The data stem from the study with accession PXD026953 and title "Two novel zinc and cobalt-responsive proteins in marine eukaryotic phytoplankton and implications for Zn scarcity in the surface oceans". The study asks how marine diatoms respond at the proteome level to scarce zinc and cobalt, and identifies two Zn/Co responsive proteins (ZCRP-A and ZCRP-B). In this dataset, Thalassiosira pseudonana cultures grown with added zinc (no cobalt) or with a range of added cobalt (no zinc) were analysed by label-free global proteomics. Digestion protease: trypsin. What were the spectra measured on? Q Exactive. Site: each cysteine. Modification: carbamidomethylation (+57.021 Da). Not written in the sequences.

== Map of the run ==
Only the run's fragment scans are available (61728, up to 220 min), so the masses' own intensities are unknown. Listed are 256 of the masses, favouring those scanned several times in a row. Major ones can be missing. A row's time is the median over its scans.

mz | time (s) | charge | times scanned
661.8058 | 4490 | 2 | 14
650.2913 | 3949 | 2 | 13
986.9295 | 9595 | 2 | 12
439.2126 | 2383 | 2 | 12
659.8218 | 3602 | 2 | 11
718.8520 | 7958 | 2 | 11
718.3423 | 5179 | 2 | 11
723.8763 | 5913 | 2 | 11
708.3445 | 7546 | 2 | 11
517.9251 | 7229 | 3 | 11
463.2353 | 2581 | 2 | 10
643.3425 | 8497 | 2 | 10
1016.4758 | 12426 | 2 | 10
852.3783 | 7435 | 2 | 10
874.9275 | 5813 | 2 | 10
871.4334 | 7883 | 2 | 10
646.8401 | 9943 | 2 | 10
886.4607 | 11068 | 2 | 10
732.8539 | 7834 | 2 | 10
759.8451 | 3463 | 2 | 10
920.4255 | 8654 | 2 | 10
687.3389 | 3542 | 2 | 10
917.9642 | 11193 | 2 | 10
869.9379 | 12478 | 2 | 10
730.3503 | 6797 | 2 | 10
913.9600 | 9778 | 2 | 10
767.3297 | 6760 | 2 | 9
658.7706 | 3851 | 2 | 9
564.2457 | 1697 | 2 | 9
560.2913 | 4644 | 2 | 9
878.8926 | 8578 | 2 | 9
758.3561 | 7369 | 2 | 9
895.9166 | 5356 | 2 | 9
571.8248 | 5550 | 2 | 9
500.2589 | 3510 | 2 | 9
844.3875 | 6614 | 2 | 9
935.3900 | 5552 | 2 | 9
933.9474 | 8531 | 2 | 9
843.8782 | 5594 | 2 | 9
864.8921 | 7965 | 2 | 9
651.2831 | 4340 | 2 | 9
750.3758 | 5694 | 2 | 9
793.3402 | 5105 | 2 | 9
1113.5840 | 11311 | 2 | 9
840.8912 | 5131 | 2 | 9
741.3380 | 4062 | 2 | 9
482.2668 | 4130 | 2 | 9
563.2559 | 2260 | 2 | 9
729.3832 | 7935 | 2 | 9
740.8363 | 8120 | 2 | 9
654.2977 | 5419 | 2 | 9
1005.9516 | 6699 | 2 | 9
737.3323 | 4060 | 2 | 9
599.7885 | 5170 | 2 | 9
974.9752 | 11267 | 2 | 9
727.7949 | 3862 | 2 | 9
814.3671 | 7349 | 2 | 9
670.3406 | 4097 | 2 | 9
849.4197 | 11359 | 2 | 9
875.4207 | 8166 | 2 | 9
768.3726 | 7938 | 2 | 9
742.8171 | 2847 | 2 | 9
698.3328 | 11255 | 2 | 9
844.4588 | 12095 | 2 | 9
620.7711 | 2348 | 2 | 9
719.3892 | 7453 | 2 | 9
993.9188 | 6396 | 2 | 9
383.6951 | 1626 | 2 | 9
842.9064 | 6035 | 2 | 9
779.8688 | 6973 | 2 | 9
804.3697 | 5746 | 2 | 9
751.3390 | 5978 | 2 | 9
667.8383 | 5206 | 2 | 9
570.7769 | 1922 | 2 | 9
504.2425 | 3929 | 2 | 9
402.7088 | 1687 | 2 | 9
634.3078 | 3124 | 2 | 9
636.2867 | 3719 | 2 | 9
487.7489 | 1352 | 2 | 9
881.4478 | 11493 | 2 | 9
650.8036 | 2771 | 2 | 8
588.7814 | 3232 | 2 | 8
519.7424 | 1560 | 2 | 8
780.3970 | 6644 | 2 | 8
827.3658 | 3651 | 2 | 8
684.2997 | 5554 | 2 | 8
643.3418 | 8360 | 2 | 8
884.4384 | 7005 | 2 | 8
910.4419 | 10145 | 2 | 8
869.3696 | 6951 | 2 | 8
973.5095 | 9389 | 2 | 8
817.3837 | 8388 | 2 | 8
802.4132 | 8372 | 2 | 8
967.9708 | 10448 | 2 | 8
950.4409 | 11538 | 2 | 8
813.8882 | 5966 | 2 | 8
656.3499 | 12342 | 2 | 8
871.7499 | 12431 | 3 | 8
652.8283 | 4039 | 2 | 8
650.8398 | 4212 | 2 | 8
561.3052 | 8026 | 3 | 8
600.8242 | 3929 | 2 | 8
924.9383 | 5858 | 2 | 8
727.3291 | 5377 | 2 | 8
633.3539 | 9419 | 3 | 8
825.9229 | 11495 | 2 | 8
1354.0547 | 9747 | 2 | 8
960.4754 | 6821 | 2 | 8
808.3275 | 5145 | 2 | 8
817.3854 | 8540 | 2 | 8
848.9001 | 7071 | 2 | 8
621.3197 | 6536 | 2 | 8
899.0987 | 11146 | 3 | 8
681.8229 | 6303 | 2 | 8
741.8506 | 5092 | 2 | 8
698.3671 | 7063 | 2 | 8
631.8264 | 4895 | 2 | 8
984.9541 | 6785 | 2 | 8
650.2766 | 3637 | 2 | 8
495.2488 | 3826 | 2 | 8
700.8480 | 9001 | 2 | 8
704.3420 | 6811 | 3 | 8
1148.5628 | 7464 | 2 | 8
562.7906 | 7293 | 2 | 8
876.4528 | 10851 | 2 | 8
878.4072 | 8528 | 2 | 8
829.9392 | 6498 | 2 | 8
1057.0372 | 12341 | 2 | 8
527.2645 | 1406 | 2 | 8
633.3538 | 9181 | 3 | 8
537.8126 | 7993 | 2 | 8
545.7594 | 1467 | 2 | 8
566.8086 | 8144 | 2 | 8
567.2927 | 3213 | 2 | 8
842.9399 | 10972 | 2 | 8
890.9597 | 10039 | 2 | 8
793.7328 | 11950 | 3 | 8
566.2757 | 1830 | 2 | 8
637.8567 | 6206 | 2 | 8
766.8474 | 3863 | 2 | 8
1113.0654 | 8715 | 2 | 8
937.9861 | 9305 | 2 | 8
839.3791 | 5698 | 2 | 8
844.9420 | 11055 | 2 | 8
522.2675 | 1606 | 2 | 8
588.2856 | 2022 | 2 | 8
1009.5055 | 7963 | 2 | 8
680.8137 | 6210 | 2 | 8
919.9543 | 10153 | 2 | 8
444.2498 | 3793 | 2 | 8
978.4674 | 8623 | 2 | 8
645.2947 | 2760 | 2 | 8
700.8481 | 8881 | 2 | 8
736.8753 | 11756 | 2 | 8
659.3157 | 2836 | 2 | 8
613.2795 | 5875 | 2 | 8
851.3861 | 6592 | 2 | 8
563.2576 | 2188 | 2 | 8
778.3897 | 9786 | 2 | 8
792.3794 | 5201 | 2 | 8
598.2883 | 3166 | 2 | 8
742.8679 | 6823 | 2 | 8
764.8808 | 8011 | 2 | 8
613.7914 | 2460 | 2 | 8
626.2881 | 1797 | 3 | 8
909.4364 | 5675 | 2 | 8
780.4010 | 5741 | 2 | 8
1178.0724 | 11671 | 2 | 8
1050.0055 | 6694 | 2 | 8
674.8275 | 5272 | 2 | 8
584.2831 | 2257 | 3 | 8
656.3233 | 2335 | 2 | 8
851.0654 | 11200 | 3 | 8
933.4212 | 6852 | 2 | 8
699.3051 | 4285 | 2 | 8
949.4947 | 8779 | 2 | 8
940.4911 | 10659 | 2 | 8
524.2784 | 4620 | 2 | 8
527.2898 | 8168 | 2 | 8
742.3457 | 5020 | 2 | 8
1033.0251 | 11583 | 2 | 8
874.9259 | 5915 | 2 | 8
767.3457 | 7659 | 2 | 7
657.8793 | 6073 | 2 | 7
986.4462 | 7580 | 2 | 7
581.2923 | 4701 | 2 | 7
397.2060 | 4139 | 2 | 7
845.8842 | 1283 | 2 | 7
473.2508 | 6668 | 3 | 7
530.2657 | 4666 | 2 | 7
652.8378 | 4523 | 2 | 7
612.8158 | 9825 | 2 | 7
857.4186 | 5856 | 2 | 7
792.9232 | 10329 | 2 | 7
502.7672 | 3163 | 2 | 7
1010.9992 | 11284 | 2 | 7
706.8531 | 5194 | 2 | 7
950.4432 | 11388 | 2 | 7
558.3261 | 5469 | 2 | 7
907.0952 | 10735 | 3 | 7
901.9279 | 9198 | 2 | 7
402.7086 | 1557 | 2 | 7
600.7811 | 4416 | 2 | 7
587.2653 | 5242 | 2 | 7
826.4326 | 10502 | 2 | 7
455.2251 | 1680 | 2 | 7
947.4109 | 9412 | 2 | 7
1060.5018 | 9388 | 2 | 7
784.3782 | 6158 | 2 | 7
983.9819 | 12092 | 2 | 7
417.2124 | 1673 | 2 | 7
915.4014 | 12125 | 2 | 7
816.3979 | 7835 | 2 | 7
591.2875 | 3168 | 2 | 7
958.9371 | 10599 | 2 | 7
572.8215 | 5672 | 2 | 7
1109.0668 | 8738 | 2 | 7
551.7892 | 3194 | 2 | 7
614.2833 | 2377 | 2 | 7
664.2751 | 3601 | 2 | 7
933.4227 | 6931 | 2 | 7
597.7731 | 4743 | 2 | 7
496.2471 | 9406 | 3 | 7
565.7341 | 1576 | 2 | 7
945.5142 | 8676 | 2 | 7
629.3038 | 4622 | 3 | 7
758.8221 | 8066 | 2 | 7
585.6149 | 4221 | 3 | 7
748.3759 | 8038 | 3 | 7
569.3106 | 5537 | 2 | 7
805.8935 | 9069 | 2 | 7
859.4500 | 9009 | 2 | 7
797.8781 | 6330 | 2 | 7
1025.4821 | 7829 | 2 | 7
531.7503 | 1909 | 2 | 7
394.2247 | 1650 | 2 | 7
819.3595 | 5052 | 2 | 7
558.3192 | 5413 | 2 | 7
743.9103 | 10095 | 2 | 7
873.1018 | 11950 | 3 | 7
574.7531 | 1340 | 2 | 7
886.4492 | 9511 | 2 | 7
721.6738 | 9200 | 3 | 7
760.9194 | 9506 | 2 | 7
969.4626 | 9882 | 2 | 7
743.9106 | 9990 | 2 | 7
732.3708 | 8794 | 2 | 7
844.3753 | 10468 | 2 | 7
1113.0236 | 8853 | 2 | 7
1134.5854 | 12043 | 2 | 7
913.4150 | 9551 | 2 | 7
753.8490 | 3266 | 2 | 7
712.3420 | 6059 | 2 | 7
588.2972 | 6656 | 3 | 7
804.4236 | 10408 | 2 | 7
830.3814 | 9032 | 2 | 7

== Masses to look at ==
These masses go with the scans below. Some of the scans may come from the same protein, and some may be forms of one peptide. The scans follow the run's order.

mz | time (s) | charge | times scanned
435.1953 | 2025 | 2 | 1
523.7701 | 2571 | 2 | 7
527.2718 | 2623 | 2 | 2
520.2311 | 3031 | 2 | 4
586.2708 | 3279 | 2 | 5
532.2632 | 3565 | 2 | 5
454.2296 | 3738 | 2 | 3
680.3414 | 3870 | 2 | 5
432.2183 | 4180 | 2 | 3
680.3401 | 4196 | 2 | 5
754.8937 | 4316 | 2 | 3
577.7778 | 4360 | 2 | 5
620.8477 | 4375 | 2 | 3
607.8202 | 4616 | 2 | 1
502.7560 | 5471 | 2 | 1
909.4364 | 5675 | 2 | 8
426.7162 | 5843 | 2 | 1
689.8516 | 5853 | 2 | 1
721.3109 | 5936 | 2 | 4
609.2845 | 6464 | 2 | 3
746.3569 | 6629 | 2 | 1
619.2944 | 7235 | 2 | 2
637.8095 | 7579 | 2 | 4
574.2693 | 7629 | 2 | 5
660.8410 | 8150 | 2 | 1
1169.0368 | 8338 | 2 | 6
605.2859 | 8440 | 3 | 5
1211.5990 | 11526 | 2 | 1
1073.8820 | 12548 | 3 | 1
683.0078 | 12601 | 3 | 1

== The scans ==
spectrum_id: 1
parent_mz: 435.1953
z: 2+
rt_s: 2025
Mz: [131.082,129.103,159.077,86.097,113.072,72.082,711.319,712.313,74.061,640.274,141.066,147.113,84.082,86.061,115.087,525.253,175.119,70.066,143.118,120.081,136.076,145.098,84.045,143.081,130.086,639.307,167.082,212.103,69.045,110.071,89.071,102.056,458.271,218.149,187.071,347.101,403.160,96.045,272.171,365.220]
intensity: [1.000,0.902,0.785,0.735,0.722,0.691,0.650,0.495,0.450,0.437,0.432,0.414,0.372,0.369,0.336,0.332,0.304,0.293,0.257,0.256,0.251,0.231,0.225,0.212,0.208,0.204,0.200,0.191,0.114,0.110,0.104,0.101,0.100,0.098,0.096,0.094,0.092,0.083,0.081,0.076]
Possible identities:
* GTADCFAK: 98%
Protein: ADP/ATP translocase (ANT1, B8BR30, Thalassiosira pseudonana)
Annotated peaks:
74.061,Imm-T
84.082,Imm-K-NH3
120.081,Imm-F
129.103,y1-H2O+
130.086,y1-NH3+
131.082,a2+
141.066,b2-H2O+
147.113,y1+
159.077,b2+
212.103,b3-H2O+
218.149,y2+
347.101,internal ADC
365.220,y3+
525.253,y4+
640.274,y5+
711.319,y6+

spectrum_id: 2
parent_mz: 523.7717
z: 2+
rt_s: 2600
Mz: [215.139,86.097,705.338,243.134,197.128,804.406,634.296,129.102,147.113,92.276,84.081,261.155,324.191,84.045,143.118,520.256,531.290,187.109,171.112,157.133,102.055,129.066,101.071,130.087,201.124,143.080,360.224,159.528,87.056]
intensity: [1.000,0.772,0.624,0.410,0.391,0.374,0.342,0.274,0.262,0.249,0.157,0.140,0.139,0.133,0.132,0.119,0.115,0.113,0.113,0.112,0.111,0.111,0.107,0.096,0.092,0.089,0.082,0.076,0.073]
Possible identities:
* EIVANCVNK: 90%
Protein: SCP domain-containing protein (THAPSDRAFT_bd1821, B8LEA1, Thalassiosira pseudonana)
Annotated peaks:
84.045,Imm-E-H2O
84.081,Imm-K-NH3
86.097,Imm-L/I
87.056,Imm-N
102.055,a1+
129.102,y1-H2O+
130.087,y1-NH3+
143.118,internal VA-CO
147.113,y1+
171.112,internal VA
215.139,a2+
243.134,b2+
261.155,y2+
324.191,b3-H2O+
360.224,y3+
520.256,y4+
634.296,y5+
705.338,y6+
804.406,y7+

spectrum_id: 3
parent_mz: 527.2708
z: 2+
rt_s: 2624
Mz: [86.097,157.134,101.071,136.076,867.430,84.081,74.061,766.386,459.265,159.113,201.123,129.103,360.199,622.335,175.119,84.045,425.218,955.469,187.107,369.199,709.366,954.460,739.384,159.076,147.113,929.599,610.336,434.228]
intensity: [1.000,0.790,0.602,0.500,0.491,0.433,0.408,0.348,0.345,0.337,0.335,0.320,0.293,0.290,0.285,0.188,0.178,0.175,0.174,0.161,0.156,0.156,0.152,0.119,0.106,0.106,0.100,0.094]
Possible identities:
* VSTGSYVANR: 99%
Protein: Proteasome subunit beta (PSB6, B8BZW7, Thalassiosira pseudonana)
Annotated peaks:
74.061,Imm-T
136.076,Imm-Y
159.076,internal TG
159.113,a2+
175.119,y1+
187.107,b2+
360.199,y3+
425.218,y8-H2O++
434.228,y8++
459.265,y4+
622.335,y5+
709.366,y6+
766.386,y7+
867.430,y8+
954.460,y9+
955.469,y9+ iso1

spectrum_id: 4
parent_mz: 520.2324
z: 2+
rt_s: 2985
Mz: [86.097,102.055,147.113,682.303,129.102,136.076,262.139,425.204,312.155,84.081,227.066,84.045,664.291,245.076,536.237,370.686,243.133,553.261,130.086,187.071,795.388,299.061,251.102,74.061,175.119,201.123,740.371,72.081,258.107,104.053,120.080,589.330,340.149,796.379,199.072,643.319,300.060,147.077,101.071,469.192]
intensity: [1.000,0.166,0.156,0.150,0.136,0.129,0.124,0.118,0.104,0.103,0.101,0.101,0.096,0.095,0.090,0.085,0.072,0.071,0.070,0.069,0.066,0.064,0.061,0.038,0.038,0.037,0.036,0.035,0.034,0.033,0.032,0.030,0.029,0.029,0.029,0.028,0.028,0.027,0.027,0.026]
Possible identities:
* EDIEQYDK: 99%
Protein: Phosphoadenosine-phosphosulphate reductase (THAPSDRAFT_24887, B8CCL3, Thalassiosira pseudonana)
Annotated peaks:
84.045,Imm-E-H2O
84.081,Imm-K-NH3
86.097,Imm-L/I
101.071,Imm-Q
102.055,a1+
129.102,y1-H2O+
130.086,y1-NH3+
136.076,Imm-Y
147.113,y1+
227.066,b2-H2O+
243.133,internal IE
245.076,b2+
258.107,internal EQ
262.139,y2+
340.149,b3-H2O+
425.204,y3+
469.192,b4-H2O+
536.237,y4-NH3+
553.261,y4+
664.291,y5-H2O+
682.303,y5+
795.388,y6+

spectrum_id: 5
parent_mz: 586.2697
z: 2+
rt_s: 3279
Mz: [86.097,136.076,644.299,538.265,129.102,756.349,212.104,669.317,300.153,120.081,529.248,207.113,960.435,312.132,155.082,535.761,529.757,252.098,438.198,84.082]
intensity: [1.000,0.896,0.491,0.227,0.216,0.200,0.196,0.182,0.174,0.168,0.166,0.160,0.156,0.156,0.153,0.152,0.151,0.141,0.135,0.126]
Possible identities:
* NPGFSGGSYASK: 90%
Protein: Uncharacterized protein (THAPSDRAFT_21058, B8BSB4, Thalassiosira pseudonana)
Annotated peaks:
84.082,Imm-K-NH3
120.081,Imm-F
129.102,y1-H2O+
136.076,Imm-Y
155.082,internal PG
212.104,b2+
252.098,b3-NH3+
529.248,y11++
669.317,y7+
756.349,y8+
960.435,y10+

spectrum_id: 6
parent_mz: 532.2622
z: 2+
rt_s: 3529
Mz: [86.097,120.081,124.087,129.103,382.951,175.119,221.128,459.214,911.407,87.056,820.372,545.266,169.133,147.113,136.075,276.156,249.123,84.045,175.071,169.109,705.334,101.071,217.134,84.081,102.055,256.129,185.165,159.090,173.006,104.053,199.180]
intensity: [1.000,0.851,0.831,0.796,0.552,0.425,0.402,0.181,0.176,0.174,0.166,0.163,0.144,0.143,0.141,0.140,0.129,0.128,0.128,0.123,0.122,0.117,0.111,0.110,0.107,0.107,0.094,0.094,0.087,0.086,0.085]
Possible identities: unidentified

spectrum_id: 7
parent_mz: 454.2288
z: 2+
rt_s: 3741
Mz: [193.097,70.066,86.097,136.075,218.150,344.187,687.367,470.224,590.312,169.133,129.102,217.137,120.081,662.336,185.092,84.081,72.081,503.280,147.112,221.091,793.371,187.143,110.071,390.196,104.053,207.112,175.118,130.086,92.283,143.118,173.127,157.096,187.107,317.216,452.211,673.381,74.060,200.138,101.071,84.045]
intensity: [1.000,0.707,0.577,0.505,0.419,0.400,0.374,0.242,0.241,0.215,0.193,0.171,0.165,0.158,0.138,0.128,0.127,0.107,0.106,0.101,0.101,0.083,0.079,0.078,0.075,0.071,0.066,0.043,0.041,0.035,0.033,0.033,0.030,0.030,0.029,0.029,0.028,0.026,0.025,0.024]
Possible identities:
* GYPSIGDAK: 99%
Protein: Phosphoadenosine-phosphosulphate reductase (THAPSDRAFT_24887, B8CCL3, Thalassiosira pseudonana)
Annotated peaks:
70.066,Imm-P
84.081,Imm-K-NH3
86.097,Imm-L/I
129.102,y1-H2O+
130.086,y1-NH3+
136.075,Imm-Y
147.112,y1+
157.096,internal PS-CO
185.092,internal PS
193.097,a2+
200.138,y2-H2O+
218.150,y2+
221.091,b2+
344.187,y7++
390.196,y4+
470.224,internal PSIGD
503.280,y5+
590.312,y6+
687.367,y7+

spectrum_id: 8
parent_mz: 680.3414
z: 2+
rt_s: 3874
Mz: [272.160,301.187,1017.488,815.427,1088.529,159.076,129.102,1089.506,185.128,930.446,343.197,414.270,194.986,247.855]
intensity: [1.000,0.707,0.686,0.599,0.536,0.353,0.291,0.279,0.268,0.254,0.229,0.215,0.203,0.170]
Possible identities:
* SALASDSQADIGPK: 99%
Protein: Secreted protein (THAPSDRAFT_2343, B8BU34, Thalassiosira pseudonana)
Annotated peaks:
129.102,y1-H2O+
159.076,b2+
185.128,internal AL
272.160,b3+
301.187,y3+
343.197,b4+
414.270,y4+
815.427,y8+
930.446,y9+
1017.488,y10+
1088.529,y11+

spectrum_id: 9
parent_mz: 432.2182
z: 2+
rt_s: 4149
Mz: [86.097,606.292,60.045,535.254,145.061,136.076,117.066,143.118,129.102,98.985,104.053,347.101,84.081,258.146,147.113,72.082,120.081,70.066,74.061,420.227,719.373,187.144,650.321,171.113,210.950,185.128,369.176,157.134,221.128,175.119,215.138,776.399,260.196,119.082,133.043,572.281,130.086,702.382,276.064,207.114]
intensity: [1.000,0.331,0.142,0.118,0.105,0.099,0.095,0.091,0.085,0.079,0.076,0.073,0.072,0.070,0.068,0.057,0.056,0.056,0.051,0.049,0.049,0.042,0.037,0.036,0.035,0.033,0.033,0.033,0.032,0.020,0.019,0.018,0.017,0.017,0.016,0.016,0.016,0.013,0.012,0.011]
Possible identities:
* SGLADCLK: 99%
Protein: ADP/ATP translocase (ANT1, B8BR30, Thalassiosira pseudonana)
Annotated peaks:
60.045,a1+
84.081,Imm-K-NH3
86.097,Imm-L/I
117.066,a2+
129.102,y1-H2O+
130.086,y1-NH3+
133.043,Imm-C(cam)
143.118,internal GL-CO
145.061,b2+
147.113,y1+
157.134,internal LA-CO
171.113,internal GL
185.128,internal LA
258.146,b3+
260.196,y2+
276.064,internal DC
347.101,internal ADC
420.227,y3+
535.254,y4+
606.292,y5+
719.373,y6+
776.399,y7+

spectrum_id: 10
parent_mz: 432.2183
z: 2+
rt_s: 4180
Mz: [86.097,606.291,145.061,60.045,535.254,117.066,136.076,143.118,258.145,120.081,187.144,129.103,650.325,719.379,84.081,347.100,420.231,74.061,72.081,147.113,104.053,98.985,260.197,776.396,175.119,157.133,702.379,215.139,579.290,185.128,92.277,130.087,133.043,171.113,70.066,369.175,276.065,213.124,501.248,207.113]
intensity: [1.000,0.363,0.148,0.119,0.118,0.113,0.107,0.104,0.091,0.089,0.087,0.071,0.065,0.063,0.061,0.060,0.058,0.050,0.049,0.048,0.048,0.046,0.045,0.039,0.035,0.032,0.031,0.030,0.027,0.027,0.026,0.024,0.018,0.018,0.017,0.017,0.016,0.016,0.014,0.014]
Same precursor as scan 9. Shared peaks include that scan's b3+, y1+, y2+, y3+, y4+, y5+, y6+ and y7+.
Possible identities:
* SGLADCLK: 99%
Protein: ADP/ATP translocase (ANT1, B8BR30, Thalassiosira pseudonana)
Annotated peaks:
60.045,a1+
84.081,Imm-K-NH3
86.097,Imm-L/I
117.066,a2+
129.103,y1-H2O+
130.087,y1-NH3+
133.043,Imm-C(cam)
143.118,internal GL-CO
145.061,b2+
147.113,y1+
157.133,internal LA-CO
171.113,internal GL
185.128,internal LA
258.145,b3+
260.197,y2+
276.065,internal DC
347.100,internal ADC
420.231,y3+
535.254,y4+
606.291,y5+
719.379,y6+
776.396,y7+

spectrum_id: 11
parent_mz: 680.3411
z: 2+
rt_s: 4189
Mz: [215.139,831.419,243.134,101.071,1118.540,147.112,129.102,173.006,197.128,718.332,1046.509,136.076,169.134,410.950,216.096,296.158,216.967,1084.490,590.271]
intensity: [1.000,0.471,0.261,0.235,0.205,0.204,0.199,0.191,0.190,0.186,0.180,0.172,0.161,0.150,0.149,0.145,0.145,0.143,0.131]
Possible identities:
* ELASQIQDEAQK: 99%
Protein: RNA helicase (THAPSDRAFT_649, B8C8H3, Thalassiosira pseudonana)
Annotated peaks:
101.071,Imm-Q
129.102,y1-H2O+
147.112,y1+
215.139,a2+
216.096,internal SQ
243.134,b2+
296.158,b3-H2O+
590.271,y5+
718.332,y6+
831.419,y7+
1046.509,y9+

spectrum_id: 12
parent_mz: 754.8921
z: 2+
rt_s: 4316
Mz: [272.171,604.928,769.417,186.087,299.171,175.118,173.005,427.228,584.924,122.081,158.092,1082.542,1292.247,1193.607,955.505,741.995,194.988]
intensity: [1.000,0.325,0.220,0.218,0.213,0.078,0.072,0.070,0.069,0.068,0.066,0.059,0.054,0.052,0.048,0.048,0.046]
Possible identities:
* NALQQGQPLTADPR: 90%
Protein: Mitochondrial carrier protein (THAPSDRAFT_25808, B8CG34, Thalassiosira pseudonana)
Annotated peaks:
158.092,a2+
175.118,y1+
186.087,b2+
272.171,y2+
299.171,b3+
427.228,b4+
769.417,y7+

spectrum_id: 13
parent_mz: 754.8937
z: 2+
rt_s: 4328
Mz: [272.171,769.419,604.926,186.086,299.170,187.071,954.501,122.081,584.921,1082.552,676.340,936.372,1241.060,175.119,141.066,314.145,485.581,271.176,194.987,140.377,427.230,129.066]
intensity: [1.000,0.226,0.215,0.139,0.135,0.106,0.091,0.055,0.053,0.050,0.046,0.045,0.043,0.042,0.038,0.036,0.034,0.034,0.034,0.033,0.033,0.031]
The same precursor as scan 12 and at about the same time. The peaks in common include scan 12's b2+, b3+, b4+, y1+, y2+ and y7+.
Possible identities:
* NALQQGQPLTADPR: 99%
Protein: Mitochondrial carrier protein (THAPSDRAFT_25808, B8CG34, Thalassiosira pseudonana)
Annotated peaks:
175.119,y1+
186.086,b2+
187.071,internal AD
271.176,a3+
272.171,y2+
299.170,b3+
314.145,internal QQG
427.230,b4+
769.419,y7+
954.501,y9+
1082.552,y10+

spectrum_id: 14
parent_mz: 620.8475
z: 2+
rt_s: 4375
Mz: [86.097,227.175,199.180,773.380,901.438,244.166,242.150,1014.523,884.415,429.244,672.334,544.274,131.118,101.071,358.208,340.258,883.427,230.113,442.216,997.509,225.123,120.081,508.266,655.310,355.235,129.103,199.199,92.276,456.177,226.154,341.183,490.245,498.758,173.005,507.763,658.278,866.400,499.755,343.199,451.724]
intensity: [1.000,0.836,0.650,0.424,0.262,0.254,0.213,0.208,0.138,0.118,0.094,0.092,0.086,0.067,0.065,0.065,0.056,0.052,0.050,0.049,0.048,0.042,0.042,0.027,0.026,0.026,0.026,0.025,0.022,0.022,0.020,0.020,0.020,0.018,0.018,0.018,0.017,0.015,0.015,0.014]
Possible identities:
* LLIQTQDANPK: 99%
Protein: ADP/ATP translocase (ANT1, B8BR30, Thalassiosira pseudonana)
Annotated peaks:
86.097,Imm-L/I
101.071,Imm-Q
129.103,y1-H2O+
199.180,a2+
226.154,y2-H2O+
227.175,b2+
230.113,internal QT
242.150,internal IQ
244.166,y2+
340.258,b3+
341.183,y3-NH3+
343.199,internal IQT
355.235,internal LIQ
358.208,y3+
429.244,y4+
442.216,y8-H2O++
498.758,y9-H2O++
507.763,y9++
544.274,y5+
655.310,y6-NH3+
672.334,y6+
773.380,y7+
883.427,y8-H2O+
884.415,y8-NH3+
901.438,y8+
1014.523,y9+

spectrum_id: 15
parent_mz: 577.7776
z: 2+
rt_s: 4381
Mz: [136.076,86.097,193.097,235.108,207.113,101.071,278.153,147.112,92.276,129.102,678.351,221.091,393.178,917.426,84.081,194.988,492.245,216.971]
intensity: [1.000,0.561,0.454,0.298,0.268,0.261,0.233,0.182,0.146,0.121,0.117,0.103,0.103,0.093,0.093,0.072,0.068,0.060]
Possible identities:
* GYQQSVVDMK: 99%
Protein: Secreted protein (THAPSDRAFT_2343, B8BU34, Thalassiosira pseudonana)
Annotated peaks:
84.081,Imm-K-NH3
101.071,Imm-Q
129.102,y1-H2O+
136.076,Imm-Y
147.112,y1+
193.097,a2+
221.091,b2+
278.153,y2+
393.178,y3+
492.245,y4+
678.351,y6+
917.426,y8-NH3+

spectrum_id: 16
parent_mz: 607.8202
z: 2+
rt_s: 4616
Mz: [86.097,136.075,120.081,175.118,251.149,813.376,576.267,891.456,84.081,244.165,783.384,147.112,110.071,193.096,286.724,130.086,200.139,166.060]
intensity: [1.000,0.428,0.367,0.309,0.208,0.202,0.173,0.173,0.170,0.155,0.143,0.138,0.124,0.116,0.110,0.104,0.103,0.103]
Possible identities: no confident match

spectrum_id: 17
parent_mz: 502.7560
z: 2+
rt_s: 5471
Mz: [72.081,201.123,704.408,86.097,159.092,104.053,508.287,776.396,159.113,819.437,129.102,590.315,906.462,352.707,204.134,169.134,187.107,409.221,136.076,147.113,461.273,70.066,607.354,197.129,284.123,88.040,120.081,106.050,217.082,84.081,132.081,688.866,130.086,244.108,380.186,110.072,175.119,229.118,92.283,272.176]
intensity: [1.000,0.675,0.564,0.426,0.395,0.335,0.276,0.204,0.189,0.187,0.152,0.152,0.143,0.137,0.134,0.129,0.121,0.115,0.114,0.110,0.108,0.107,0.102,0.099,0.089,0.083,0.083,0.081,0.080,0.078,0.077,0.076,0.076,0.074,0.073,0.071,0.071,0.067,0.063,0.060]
Possible identities:
* DLWESGAVK: 98%
Protein: Phosphoadenosine-phosphosulphate reductase (THAPSDRAFT_24887, B8CCL3, Thalassiosira pseudonana)
Annotated peaks:
72.081,Imm-V
84.081,Imm-K-NH3
86.097,Imm-L/I
88.040,a1+
129.102,y1-H2O+
130.086,y1-NH3+
147.113,y1+
159.092,Imm-W
201.123,a2+
217.082,internal ES
229.118,b2+
380.186,y7-NH3++
461.273,y5+
590.315,y6+
776.396,y7+
Probably co-isolated: VSDPVVSFR (2+), giving y1+ 175.119, b2+ 187.107, y3+ 409.221, y4+ 508.287, y5+ 607.354, y6+ 704.408, y7+ 819.437

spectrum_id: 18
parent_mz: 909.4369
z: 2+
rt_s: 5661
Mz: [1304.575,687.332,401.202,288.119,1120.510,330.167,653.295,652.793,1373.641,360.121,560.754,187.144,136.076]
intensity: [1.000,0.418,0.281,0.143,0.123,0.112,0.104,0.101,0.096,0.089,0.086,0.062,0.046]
Possible identities:
* LTDALPSPYQNEEQGR: 90%
Protein: Cytochrome c1 (THAPSDRAFT_42867, B8LDW8, Thalassiosira pseudonana)
Annotated peaks:
136.076,Imm-Y
187.144,a2+
288.119,internal TDA
330.167,b3+
401.202,b4+
560.754,y9++
652.793,y11++
653.295,y11++ iso1
1120.510,y9+
1304.575,y11+

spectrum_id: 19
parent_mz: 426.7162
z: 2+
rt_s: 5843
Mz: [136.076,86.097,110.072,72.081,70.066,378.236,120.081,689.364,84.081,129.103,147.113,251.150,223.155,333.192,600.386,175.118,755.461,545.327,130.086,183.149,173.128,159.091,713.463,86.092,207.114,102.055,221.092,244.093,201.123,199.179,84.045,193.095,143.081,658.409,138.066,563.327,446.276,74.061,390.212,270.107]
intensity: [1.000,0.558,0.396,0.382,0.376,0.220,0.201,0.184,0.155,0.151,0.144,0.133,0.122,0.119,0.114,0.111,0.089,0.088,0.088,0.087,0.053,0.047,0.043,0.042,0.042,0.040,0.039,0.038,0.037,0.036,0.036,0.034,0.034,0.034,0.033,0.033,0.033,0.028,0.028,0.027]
Possible identities:
* YGADLWK: 95%
Protein: Phosphoadenosine-phosphosulphate reductase (THAPSDRAFT_24887, B8CCL3, Thalassiosira pseudonana)
Annotated peaks:
84.081,Imm-K-NH3
86.097,Imm-L/I
129.103,y1-H2O+
130.086,y1-NH3+
136.076,Imm-Y
147.113,y1+
159.091,Imm-W
193.095,a2+
221.092,b2+
244.093,internal GAD
333.192,y2+
446.276,y3+
689.364,y6+

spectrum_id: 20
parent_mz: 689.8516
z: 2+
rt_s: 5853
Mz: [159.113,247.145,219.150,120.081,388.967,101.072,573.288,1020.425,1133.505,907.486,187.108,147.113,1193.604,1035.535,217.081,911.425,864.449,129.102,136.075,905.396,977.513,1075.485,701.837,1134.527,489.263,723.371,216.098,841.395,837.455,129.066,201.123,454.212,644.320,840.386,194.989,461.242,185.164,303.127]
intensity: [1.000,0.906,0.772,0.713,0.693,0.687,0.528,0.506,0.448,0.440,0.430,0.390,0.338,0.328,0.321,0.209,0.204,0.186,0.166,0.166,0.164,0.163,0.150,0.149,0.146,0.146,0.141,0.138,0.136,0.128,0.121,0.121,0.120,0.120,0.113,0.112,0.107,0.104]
Possible identities:
* AGNTGAALSFVNEK: 90%
Protein: RNA helicase (THAPSDRAFT_649, B8C8H3, Thalassiosira pseudonana)
Annotated peaks:
101.072,a2+
120.081,Imm-F
129.066,b2+
129.102,y1-H2O+
147.113,y1+
454.212,b6-H2O+
489.263,y4+
723.371,y6+
907.486,y8+
1035.535,y10+

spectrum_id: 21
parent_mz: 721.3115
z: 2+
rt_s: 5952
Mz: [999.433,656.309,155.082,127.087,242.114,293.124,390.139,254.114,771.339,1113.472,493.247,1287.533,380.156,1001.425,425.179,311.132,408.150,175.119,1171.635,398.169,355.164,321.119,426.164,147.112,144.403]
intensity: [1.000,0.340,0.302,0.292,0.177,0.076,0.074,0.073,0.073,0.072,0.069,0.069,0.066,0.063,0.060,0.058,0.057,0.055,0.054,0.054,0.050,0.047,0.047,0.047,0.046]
Possible identities:
* GPSSNPMDYGFNR: 99%
Protein: SCP domain-containing protein (THAPSDRAFT_bd1821, B8LEA1, Thalassiosira pseudonana)
Annotated peaks:
127.087,a2+
155.082,b2+
175.119,y1+
242.114,b3+
311.132,b4-H2O+
425.179,b5-H2O+
426.164,b5-NH3+
493.247,y4+
656.309,y5+
771.339,y6+
999.433,y8+
1113.472,y9+
1287.533,y11+

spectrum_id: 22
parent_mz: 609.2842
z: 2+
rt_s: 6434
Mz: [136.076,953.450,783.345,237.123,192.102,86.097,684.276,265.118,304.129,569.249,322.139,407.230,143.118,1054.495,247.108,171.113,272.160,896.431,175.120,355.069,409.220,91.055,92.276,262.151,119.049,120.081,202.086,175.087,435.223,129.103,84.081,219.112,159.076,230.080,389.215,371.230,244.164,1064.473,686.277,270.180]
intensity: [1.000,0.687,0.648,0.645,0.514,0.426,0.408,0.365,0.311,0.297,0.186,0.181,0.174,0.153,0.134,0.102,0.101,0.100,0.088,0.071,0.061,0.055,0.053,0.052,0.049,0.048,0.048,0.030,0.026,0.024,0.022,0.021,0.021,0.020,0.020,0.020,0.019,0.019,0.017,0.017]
Possible identities:
* YTGIVDCFSR: 99%
Protein: ADP/ATP translocase (ANT1, B8BR30, Thalassiosira pseudonana)
Annotated peaks:
86.097,Imm-L/I
120.081,Imm-F
136.076,Imm-Y
143.118,internal GI-CO
159.076,internal TG
171.113,internal GI
175.120,y1+
237.123,a2+
247.108,b2-H2O+
262.151,y2+
265.118,b2+
270.180,internal GIV
272.160,internal TGI
304.129,b3-H2O+
322.139,b3+
371.230,internal TGIV
407.230,a4+
409.220,y3+
435.223,b4+
569.249,y4+
684.276,y5+
783.345,y6+
896.431,y7+
953.450,y8+
1054.495,y9+

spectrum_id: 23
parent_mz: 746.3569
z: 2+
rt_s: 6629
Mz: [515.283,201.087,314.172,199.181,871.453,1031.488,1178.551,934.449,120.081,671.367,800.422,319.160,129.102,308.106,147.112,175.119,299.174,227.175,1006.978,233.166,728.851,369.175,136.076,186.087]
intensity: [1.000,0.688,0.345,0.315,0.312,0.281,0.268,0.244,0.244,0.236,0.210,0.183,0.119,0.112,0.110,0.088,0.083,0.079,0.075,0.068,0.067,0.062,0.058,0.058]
Possible identities:
* AEIFCAEGVPVGDK: 99%
Protein: Phosphoadenosine-phosphosulphate reductase (THAPSDRAFT_24887, B8CCL3, Thalassiosira pseudonana)
Annotated peaks:
120.081,Imm-F
129.102,y1-H2O+
147.112,y1+
201.087,b2+
308.106,internal FC
314.172,b3+
319.160,y3+
369.175,internal PVGD
515.283,y5+
671.367,y7+
800.422,y8+
871.453,y9+
1031.488,y10+
1178.551,y11+

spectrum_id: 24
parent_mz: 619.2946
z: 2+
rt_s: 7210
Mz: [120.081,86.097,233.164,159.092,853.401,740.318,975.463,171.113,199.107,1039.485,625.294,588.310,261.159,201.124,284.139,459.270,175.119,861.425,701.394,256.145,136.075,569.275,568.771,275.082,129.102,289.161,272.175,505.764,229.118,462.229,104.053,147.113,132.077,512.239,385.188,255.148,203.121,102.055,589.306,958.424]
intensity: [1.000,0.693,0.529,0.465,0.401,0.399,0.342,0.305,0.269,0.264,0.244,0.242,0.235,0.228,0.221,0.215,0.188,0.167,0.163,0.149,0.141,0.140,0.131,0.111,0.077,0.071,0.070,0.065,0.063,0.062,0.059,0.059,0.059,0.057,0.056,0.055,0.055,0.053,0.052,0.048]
Possible identities:
* TPWLDYASER: 99%
Protein: Phosphoadenosine-phosphosulphate reductase (THAPSDRAFT_24887, B8CCL3, Thalassiosira pseudonana)
Annotated peaks:
86.097,Imm-L/I
102.055,Imm-E
136.075,Imm-Y
159.092,Imm-W
171.113,a2+
175.119,y1+
199.107,b2+
201.124,internal LD-CO
229.118,internal LD
256.145,internal PW-CO
284.139,internal PW
385.188,b3+
462.229,y4+
568.771,y9++
569.275,y9++ iso1
625.294,y5+
740.318,y6+
853.401,y7+
1039.485,y8+
Probably co-isolated: FLNCLEGINR (2+), giving b2+ 261.159, y2+ 289.161, y4+ 459.270, y5+ 588.310, y6+ 701.394, y7+ 861.425, y8+ 975.463

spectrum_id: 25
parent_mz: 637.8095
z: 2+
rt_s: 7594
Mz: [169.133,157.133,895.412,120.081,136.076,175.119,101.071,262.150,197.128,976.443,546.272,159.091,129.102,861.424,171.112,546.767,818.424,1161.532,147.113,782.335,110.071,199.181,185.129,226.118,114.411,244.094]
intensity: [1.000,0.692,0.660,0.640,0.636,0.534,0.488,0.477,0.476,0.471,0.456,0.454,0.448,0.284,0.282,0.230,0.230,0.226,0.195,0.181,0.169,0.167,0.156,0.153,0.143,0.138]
Possible identities:
* IGQDGFTAFYR: 99%
Protein: Mitochondrial carrier protein (THAPSDRAFT_25808, B8CG34, Thalassiosira pseudonana)
Annotated peaks:
101.071,Imm-Q
120.081,Imm-F
136.076,Imm-Y
171.112,b2+
175.119,y1+
861.424,y7+
976.443,y8+
1161.532,y10+

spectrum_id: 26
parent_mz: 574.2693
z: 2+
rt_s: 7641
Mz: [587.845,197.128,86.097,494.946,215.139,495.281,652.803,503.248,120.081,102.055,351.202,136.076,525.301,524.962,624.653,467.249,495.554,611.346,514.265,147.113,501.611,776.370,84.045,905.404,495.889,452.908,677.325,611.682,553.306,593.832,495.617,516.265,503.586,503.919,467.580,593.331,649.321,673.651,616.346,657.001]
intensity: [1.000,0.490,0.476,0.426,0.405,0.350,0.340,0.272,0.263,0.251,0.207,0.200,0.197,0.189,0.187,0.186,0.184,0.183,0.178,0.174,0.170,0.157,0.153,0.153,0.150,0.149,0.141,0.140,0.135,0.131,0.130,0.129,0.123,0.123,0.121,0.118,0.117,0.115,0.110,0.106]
Possible identities:
* EIEDFYGFK: 99%
Protein: Phosphoadenosine-phosphosulphate reductase (THAPSDRAFT_24887, B8CCL3, Thalassiosira pseudonana)
Annotated peaks:
84.045,Imm-E-H2O
86.097,Imm-L/I
102.055,a1+
120.081,Imm-F
136.076,Imm-Y
147.113,y1+
215.139,a2+
351.202,y3+
514.265,y4+
776.370,y6+
905.404,y7+

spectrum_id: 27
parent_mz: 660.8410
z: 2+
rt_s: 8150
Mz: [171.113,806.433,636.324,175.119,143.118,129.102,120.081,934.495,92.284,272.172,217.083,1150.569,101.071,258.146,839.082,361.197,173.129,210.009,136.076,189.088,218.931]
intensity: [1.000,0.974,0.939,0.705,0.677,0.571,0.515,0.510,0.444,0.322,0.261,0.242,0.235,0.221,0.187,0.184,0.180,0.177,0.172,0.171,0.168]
Possible identities:
* VASEQGIGAFWR: 99%
Protein: ADP/ATP translocase (ANT1, B8BR30, Thalassiosira pseudonana)
Annotated peaks:
101.071,Imm-Q
120.081,Imm-F
143.118,a2+
171.113,b2+
175.119,y1+
189.088,internal SE-CO
217.083,internal SE
258.146,b3+
361.197,y2+
636.324,y5+
806.433,y7+
934.495,y8+
1150.569,y10+

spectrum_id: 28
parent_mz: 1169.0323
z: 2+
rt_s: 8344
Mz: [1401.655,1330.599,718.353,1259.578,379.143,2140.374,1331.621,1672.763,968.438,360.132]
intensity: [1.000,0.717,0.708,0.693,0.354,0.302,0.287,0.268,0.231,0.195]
Possible identities:
* FACAQSSAIAAGYASYPMDTVR: 90%
Protein: ADP/ATP translocase (ANT1, B8BR30, Thalassiosira pseudonana)
Annotated peaks:
360.132,internal CAQ
379.143,b3+
718.353,y6+
968.438,y8+
1259.578,y11+
1330.599,y12+
1401.655,y13+

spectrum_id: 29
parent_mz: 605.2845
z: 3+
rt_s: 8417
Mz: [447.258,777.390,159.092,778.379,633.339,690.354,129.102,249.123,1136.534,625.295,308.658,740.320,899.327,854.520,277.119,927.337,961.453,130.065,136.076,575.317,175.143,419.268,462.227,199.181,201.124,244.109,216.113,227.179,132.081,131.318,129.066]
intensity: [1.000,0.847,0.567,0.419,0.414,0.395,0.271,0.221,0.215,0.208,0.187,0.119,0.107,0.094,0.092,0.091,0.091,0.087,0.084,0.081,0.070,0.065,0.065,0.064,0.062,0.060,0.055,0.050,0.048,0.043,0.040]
Relative to scan 24, this peptide measures about 576.26 Da heavier. Recurring here: that scan's y4+, y5+ and y6+. Shifted by that mass: that scan's b3+ to 961.453 (b8+ here).
Possible identities:
* FEGDKTPWLDYASER: 90%
Protein: Phosphoadenosine-phosphosulphate reductase (THAPSDRAFT_24887, B8CCL3, Thalassiosira pseudonana)
Annotated peaks:
136.076,Imm-Y
159.092,Imm-W
249.123,a2+
277.119,b2+
462.227,y4+
625.295,y5+
740.320,y6+
961.453,b8+
1136.534,y9+

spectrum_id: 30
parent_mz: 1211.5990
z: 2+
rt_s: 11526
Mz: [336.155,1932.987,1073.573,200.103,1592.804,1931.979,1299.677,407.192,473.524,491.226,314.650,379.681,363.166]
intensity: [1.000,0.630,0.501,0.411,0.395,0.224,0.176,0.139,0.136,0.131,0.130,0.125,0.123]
Possible identities:
* AQYQPEIGGEYLPLTWSNSLR: 90%
Protein: SCP domain-containing protein (THAPSDRAFT_bd1821, B8LEA1, Thalassiosira pseudonana)
Annotated peaks:
200.103,b2+
363.166,b3+
491.226,b4+
1073.573,y9+
1592.804,y14+
1931.979,y17+

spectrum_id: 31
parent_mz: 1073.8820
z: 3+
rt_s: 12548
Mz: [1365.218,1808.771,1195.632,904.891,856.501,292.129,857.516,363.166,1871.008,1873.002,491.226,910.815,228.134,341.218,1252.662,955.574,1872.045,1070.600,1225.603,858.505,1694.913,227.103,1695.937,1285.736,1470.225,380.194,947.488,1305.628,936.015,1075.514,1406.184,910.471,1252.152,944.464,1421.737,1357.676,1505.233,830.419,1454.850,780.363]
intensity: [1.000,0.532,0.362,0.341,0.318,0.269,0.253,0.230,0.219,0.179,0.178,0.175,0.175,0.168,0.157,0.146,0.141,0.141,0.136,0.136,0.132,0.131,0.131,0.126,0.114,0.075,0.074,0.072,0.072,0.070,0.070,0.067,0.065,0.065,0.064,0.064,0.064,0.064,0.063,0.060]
Relative to scan 30, this peptide measures about 797.44 Da heavier. Shared peaks include scan 30's b3+ and b4+. Moved by the same mass: scan 30's y9+ to 1871.008 (y17+ here).
Possible identities:
* AQYQPEIGGEYLPLTWSNSLRDEALGLAK: 60%
* anything else: 40%
Protein: SCP domain-containing protein (THAPSDRAFT_bd1821, B8LEA1, Thalassiosira pseudonana), if the peptide is right
Annotated peaks:
228.134,internal IGG
363.166,b3+
491.226,b4+
830.419,b7+
936.015,y17++
944.464,b9+
1195.632,y22++
1252.152,y23++
1252.662,y23++ iso1
1365.218,y25++
1871.008,y17+

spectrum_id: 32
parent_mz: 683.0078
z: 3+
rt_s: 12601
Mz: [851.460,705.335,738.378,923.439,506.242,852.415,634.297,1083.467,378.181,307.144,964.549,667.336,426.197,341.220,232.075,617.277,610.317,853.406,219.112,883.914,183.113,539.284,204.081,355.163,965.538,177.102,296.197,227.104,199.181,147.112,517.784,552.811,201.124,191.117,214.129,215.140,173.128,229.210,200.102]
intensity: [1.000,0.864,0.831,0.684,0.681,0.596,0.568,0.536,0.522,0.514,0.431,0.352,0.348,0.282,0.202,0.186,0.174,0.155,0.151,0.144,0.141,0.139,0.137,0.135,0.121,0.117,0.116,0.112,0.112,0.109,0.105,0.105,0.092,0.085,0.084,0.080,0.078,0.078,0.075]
Possible identities:
* APEQAIGALLCAFAQGAACK: 98%
Protein: Uncharacterized protein (THAPSDRAFT_21058, B8BSB4, Thalassiosira pseudonana)
Annotated peaks:
147.112,y1+
191.117,internal AF-CO
200.102,internal QA
204.081,internal CA-CO
219.112,internal AF
227.104,internal PE
232.075,internal CA
307.144,y2+
355.163,internal PEQ
378.181,y3+
426.197,b4+
506.242,y5+
539.284,internal PEQAI
610.317,b6+
617.277,y6-NH3+
634.297,y6+
667.336,b7+
705.335,y7+
738.378,b8+
851.460,b9+
852.415,y8+
923.439,y9+
964.549,b10+
1083.467,y10+

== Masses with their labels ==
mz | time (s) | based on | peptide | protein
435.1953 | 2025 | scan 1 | GTADCFAK | ANT1
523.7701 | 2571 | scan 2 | EIVANCVNK | SCP domain-containing protein (B8LEA1)
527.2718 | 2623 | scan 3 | VSTGSYVANR | PSB6
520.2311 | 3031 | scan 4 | EDIEQYDK | Phosphoadenosine-phosphosulphate reductase (B8CCL3)
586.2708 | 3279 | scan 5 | NPGFSGGSYASK | Uncharacterized protein (B8BSB4)
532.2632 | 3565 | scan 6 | unlabelled | -
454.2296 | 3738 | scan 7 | GYPSIGDAK | Phosphoadenosine-phosphosulphate reductase (B8CCL3)
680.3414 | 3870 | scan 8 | SALASDSQADIGPK | Secreted protein (B8BU34)
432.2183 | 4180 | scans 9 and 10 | SGLADCLK | ANT1
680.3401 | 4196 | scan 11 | ELASQIQDEAQK | RNA helicase (B8C8H3)
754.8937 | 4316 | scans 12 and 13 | NALQQGQPLTADPR | Mitochondrial carrier protein (B8CG34)
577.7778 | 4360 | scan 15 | GYQQSVVDMK | Secreted protein (B8BU34)
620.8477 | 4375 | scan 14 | LLIQTQDANPK | ANT1
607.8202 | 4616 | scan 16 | unlabelled | -
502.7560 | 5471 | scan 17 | DLWESGAVK | Phosphoadenosine-phosphosulphate reductase (B8CCL3)
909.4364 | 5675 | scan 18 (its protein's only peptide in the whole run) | LTDALPSPYQNEEQGR | Cytochrome c1 (B8LDW8) (rests on one peptide)
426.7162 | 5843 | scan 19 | YGADLWK | Phosphoadenosine-phosphosulphate reductase (B8CCL3)
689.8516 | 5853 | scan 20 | AGNTGAALSFVNEK | RNA helicase (B8C8H3)
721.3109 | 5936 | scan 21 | GPSSNPMDYGFNR | SCP domain-containing protein (B8LEA1)
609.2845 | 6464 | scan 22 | YTGIVDCFSR | ANT1
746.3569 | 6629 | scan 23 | AEIFCAEGVPVGDK | Phosphoadenosine-phosphosulphate reductase (B8CCL3)
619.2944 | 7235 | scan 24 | TPWLDYASER | Phosphoadenosine-phosphosulphate reductase (B8CCL3)
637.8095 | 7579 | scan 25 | IGQDGFTAFYR | Mitochondrial carrier protein (B8CG34)
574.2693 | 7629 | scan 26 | EIEDFYGFK | Phosphoadenosine-phosphosulphate reductase (B8CCL3)
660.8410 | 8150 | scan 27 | VASEQGIGAFWR | ANT1
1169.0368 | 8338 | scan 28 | FACAQSSAIAAGYASYPMDTVR | ANT1
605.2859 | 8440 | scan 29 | FEGDKTPWLDYASER | Phosphoadenosine-phosphosulphate reductase (B8CCL3)
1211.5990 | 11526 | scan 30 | AQYQPEIGGEYLPLTWSNSLR | SCP domain-containing protein (B8LEA1)
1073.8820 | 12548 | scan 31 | AQYQPEIGGEYLPLTWSNSLRDEALGLAK (uncertain) | SCP domain-containing protein (B8LEA1), if the peptide is right
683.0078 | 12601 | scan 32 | APEQAIGALLCAFAQGAACK | Uncharacterized protein (B8BSB4)

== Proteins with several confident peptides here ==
- Scans 1, 9, 10, 14, 22, 27 and 28: 6 peptides of ADP/ATP translocase (ANT1, B8BR30, Thalassiosira pseudonana). These scans cover residues 30-40, 49-70, 150-157, 213-234 and 252-259 of its 302 residues.
- Scans 2, 21 and 30: 3 peptides of SCP domain-containing protein (THAPSDRAFT_bd1821, B8LEA1, Thalassiosira pseudonana). These scans cover residues 270-290 and 299-320 of its 421 residues. Scan 31 may belong here too.
- Scans 4, 7, 17, 19, 23, 24, 26 and 29: 8 peptides of Phosphoadenosine-phosphosulphate reductase (THAPSDRAFT_24887, B8CCL3, Thalassiosira pseudonana). These scans cover residues 135-157, 164-178, 256-264, 282-296 and 328-336 of its 438 residues.
- Scans 5 and 32: 2 peptides of Uncharacterized protein (THAPSDRAFT_21058, B8BSB4, Thalassiosira pseudonana). These scans cover residues 81-92 and 169-188 of its 488 residues.
- Scans 8 and 15: 2 peptides of Secreted protein (THAPSDRAFT_2343, B8BU34, Thalassiosira pseudonana). These scans cover residues 154-177 of its 273 residues.
- Scans 11 and 20: 2 peptides of RNA helicase (THAPSDRAFT_649, B8C8H3, Thalassiosira pseudonana). These scans cover residues 64-75 and 321-334 of its 365 residues.
- Scans 12, 13 and 25: 2 peptides of Mitochondrial carrier protein (THAPSDRAFT_25808, B8CG34, Thalassiosira pseudonana). These scans cover residues 33-46 and 223-233 of its 256 residues.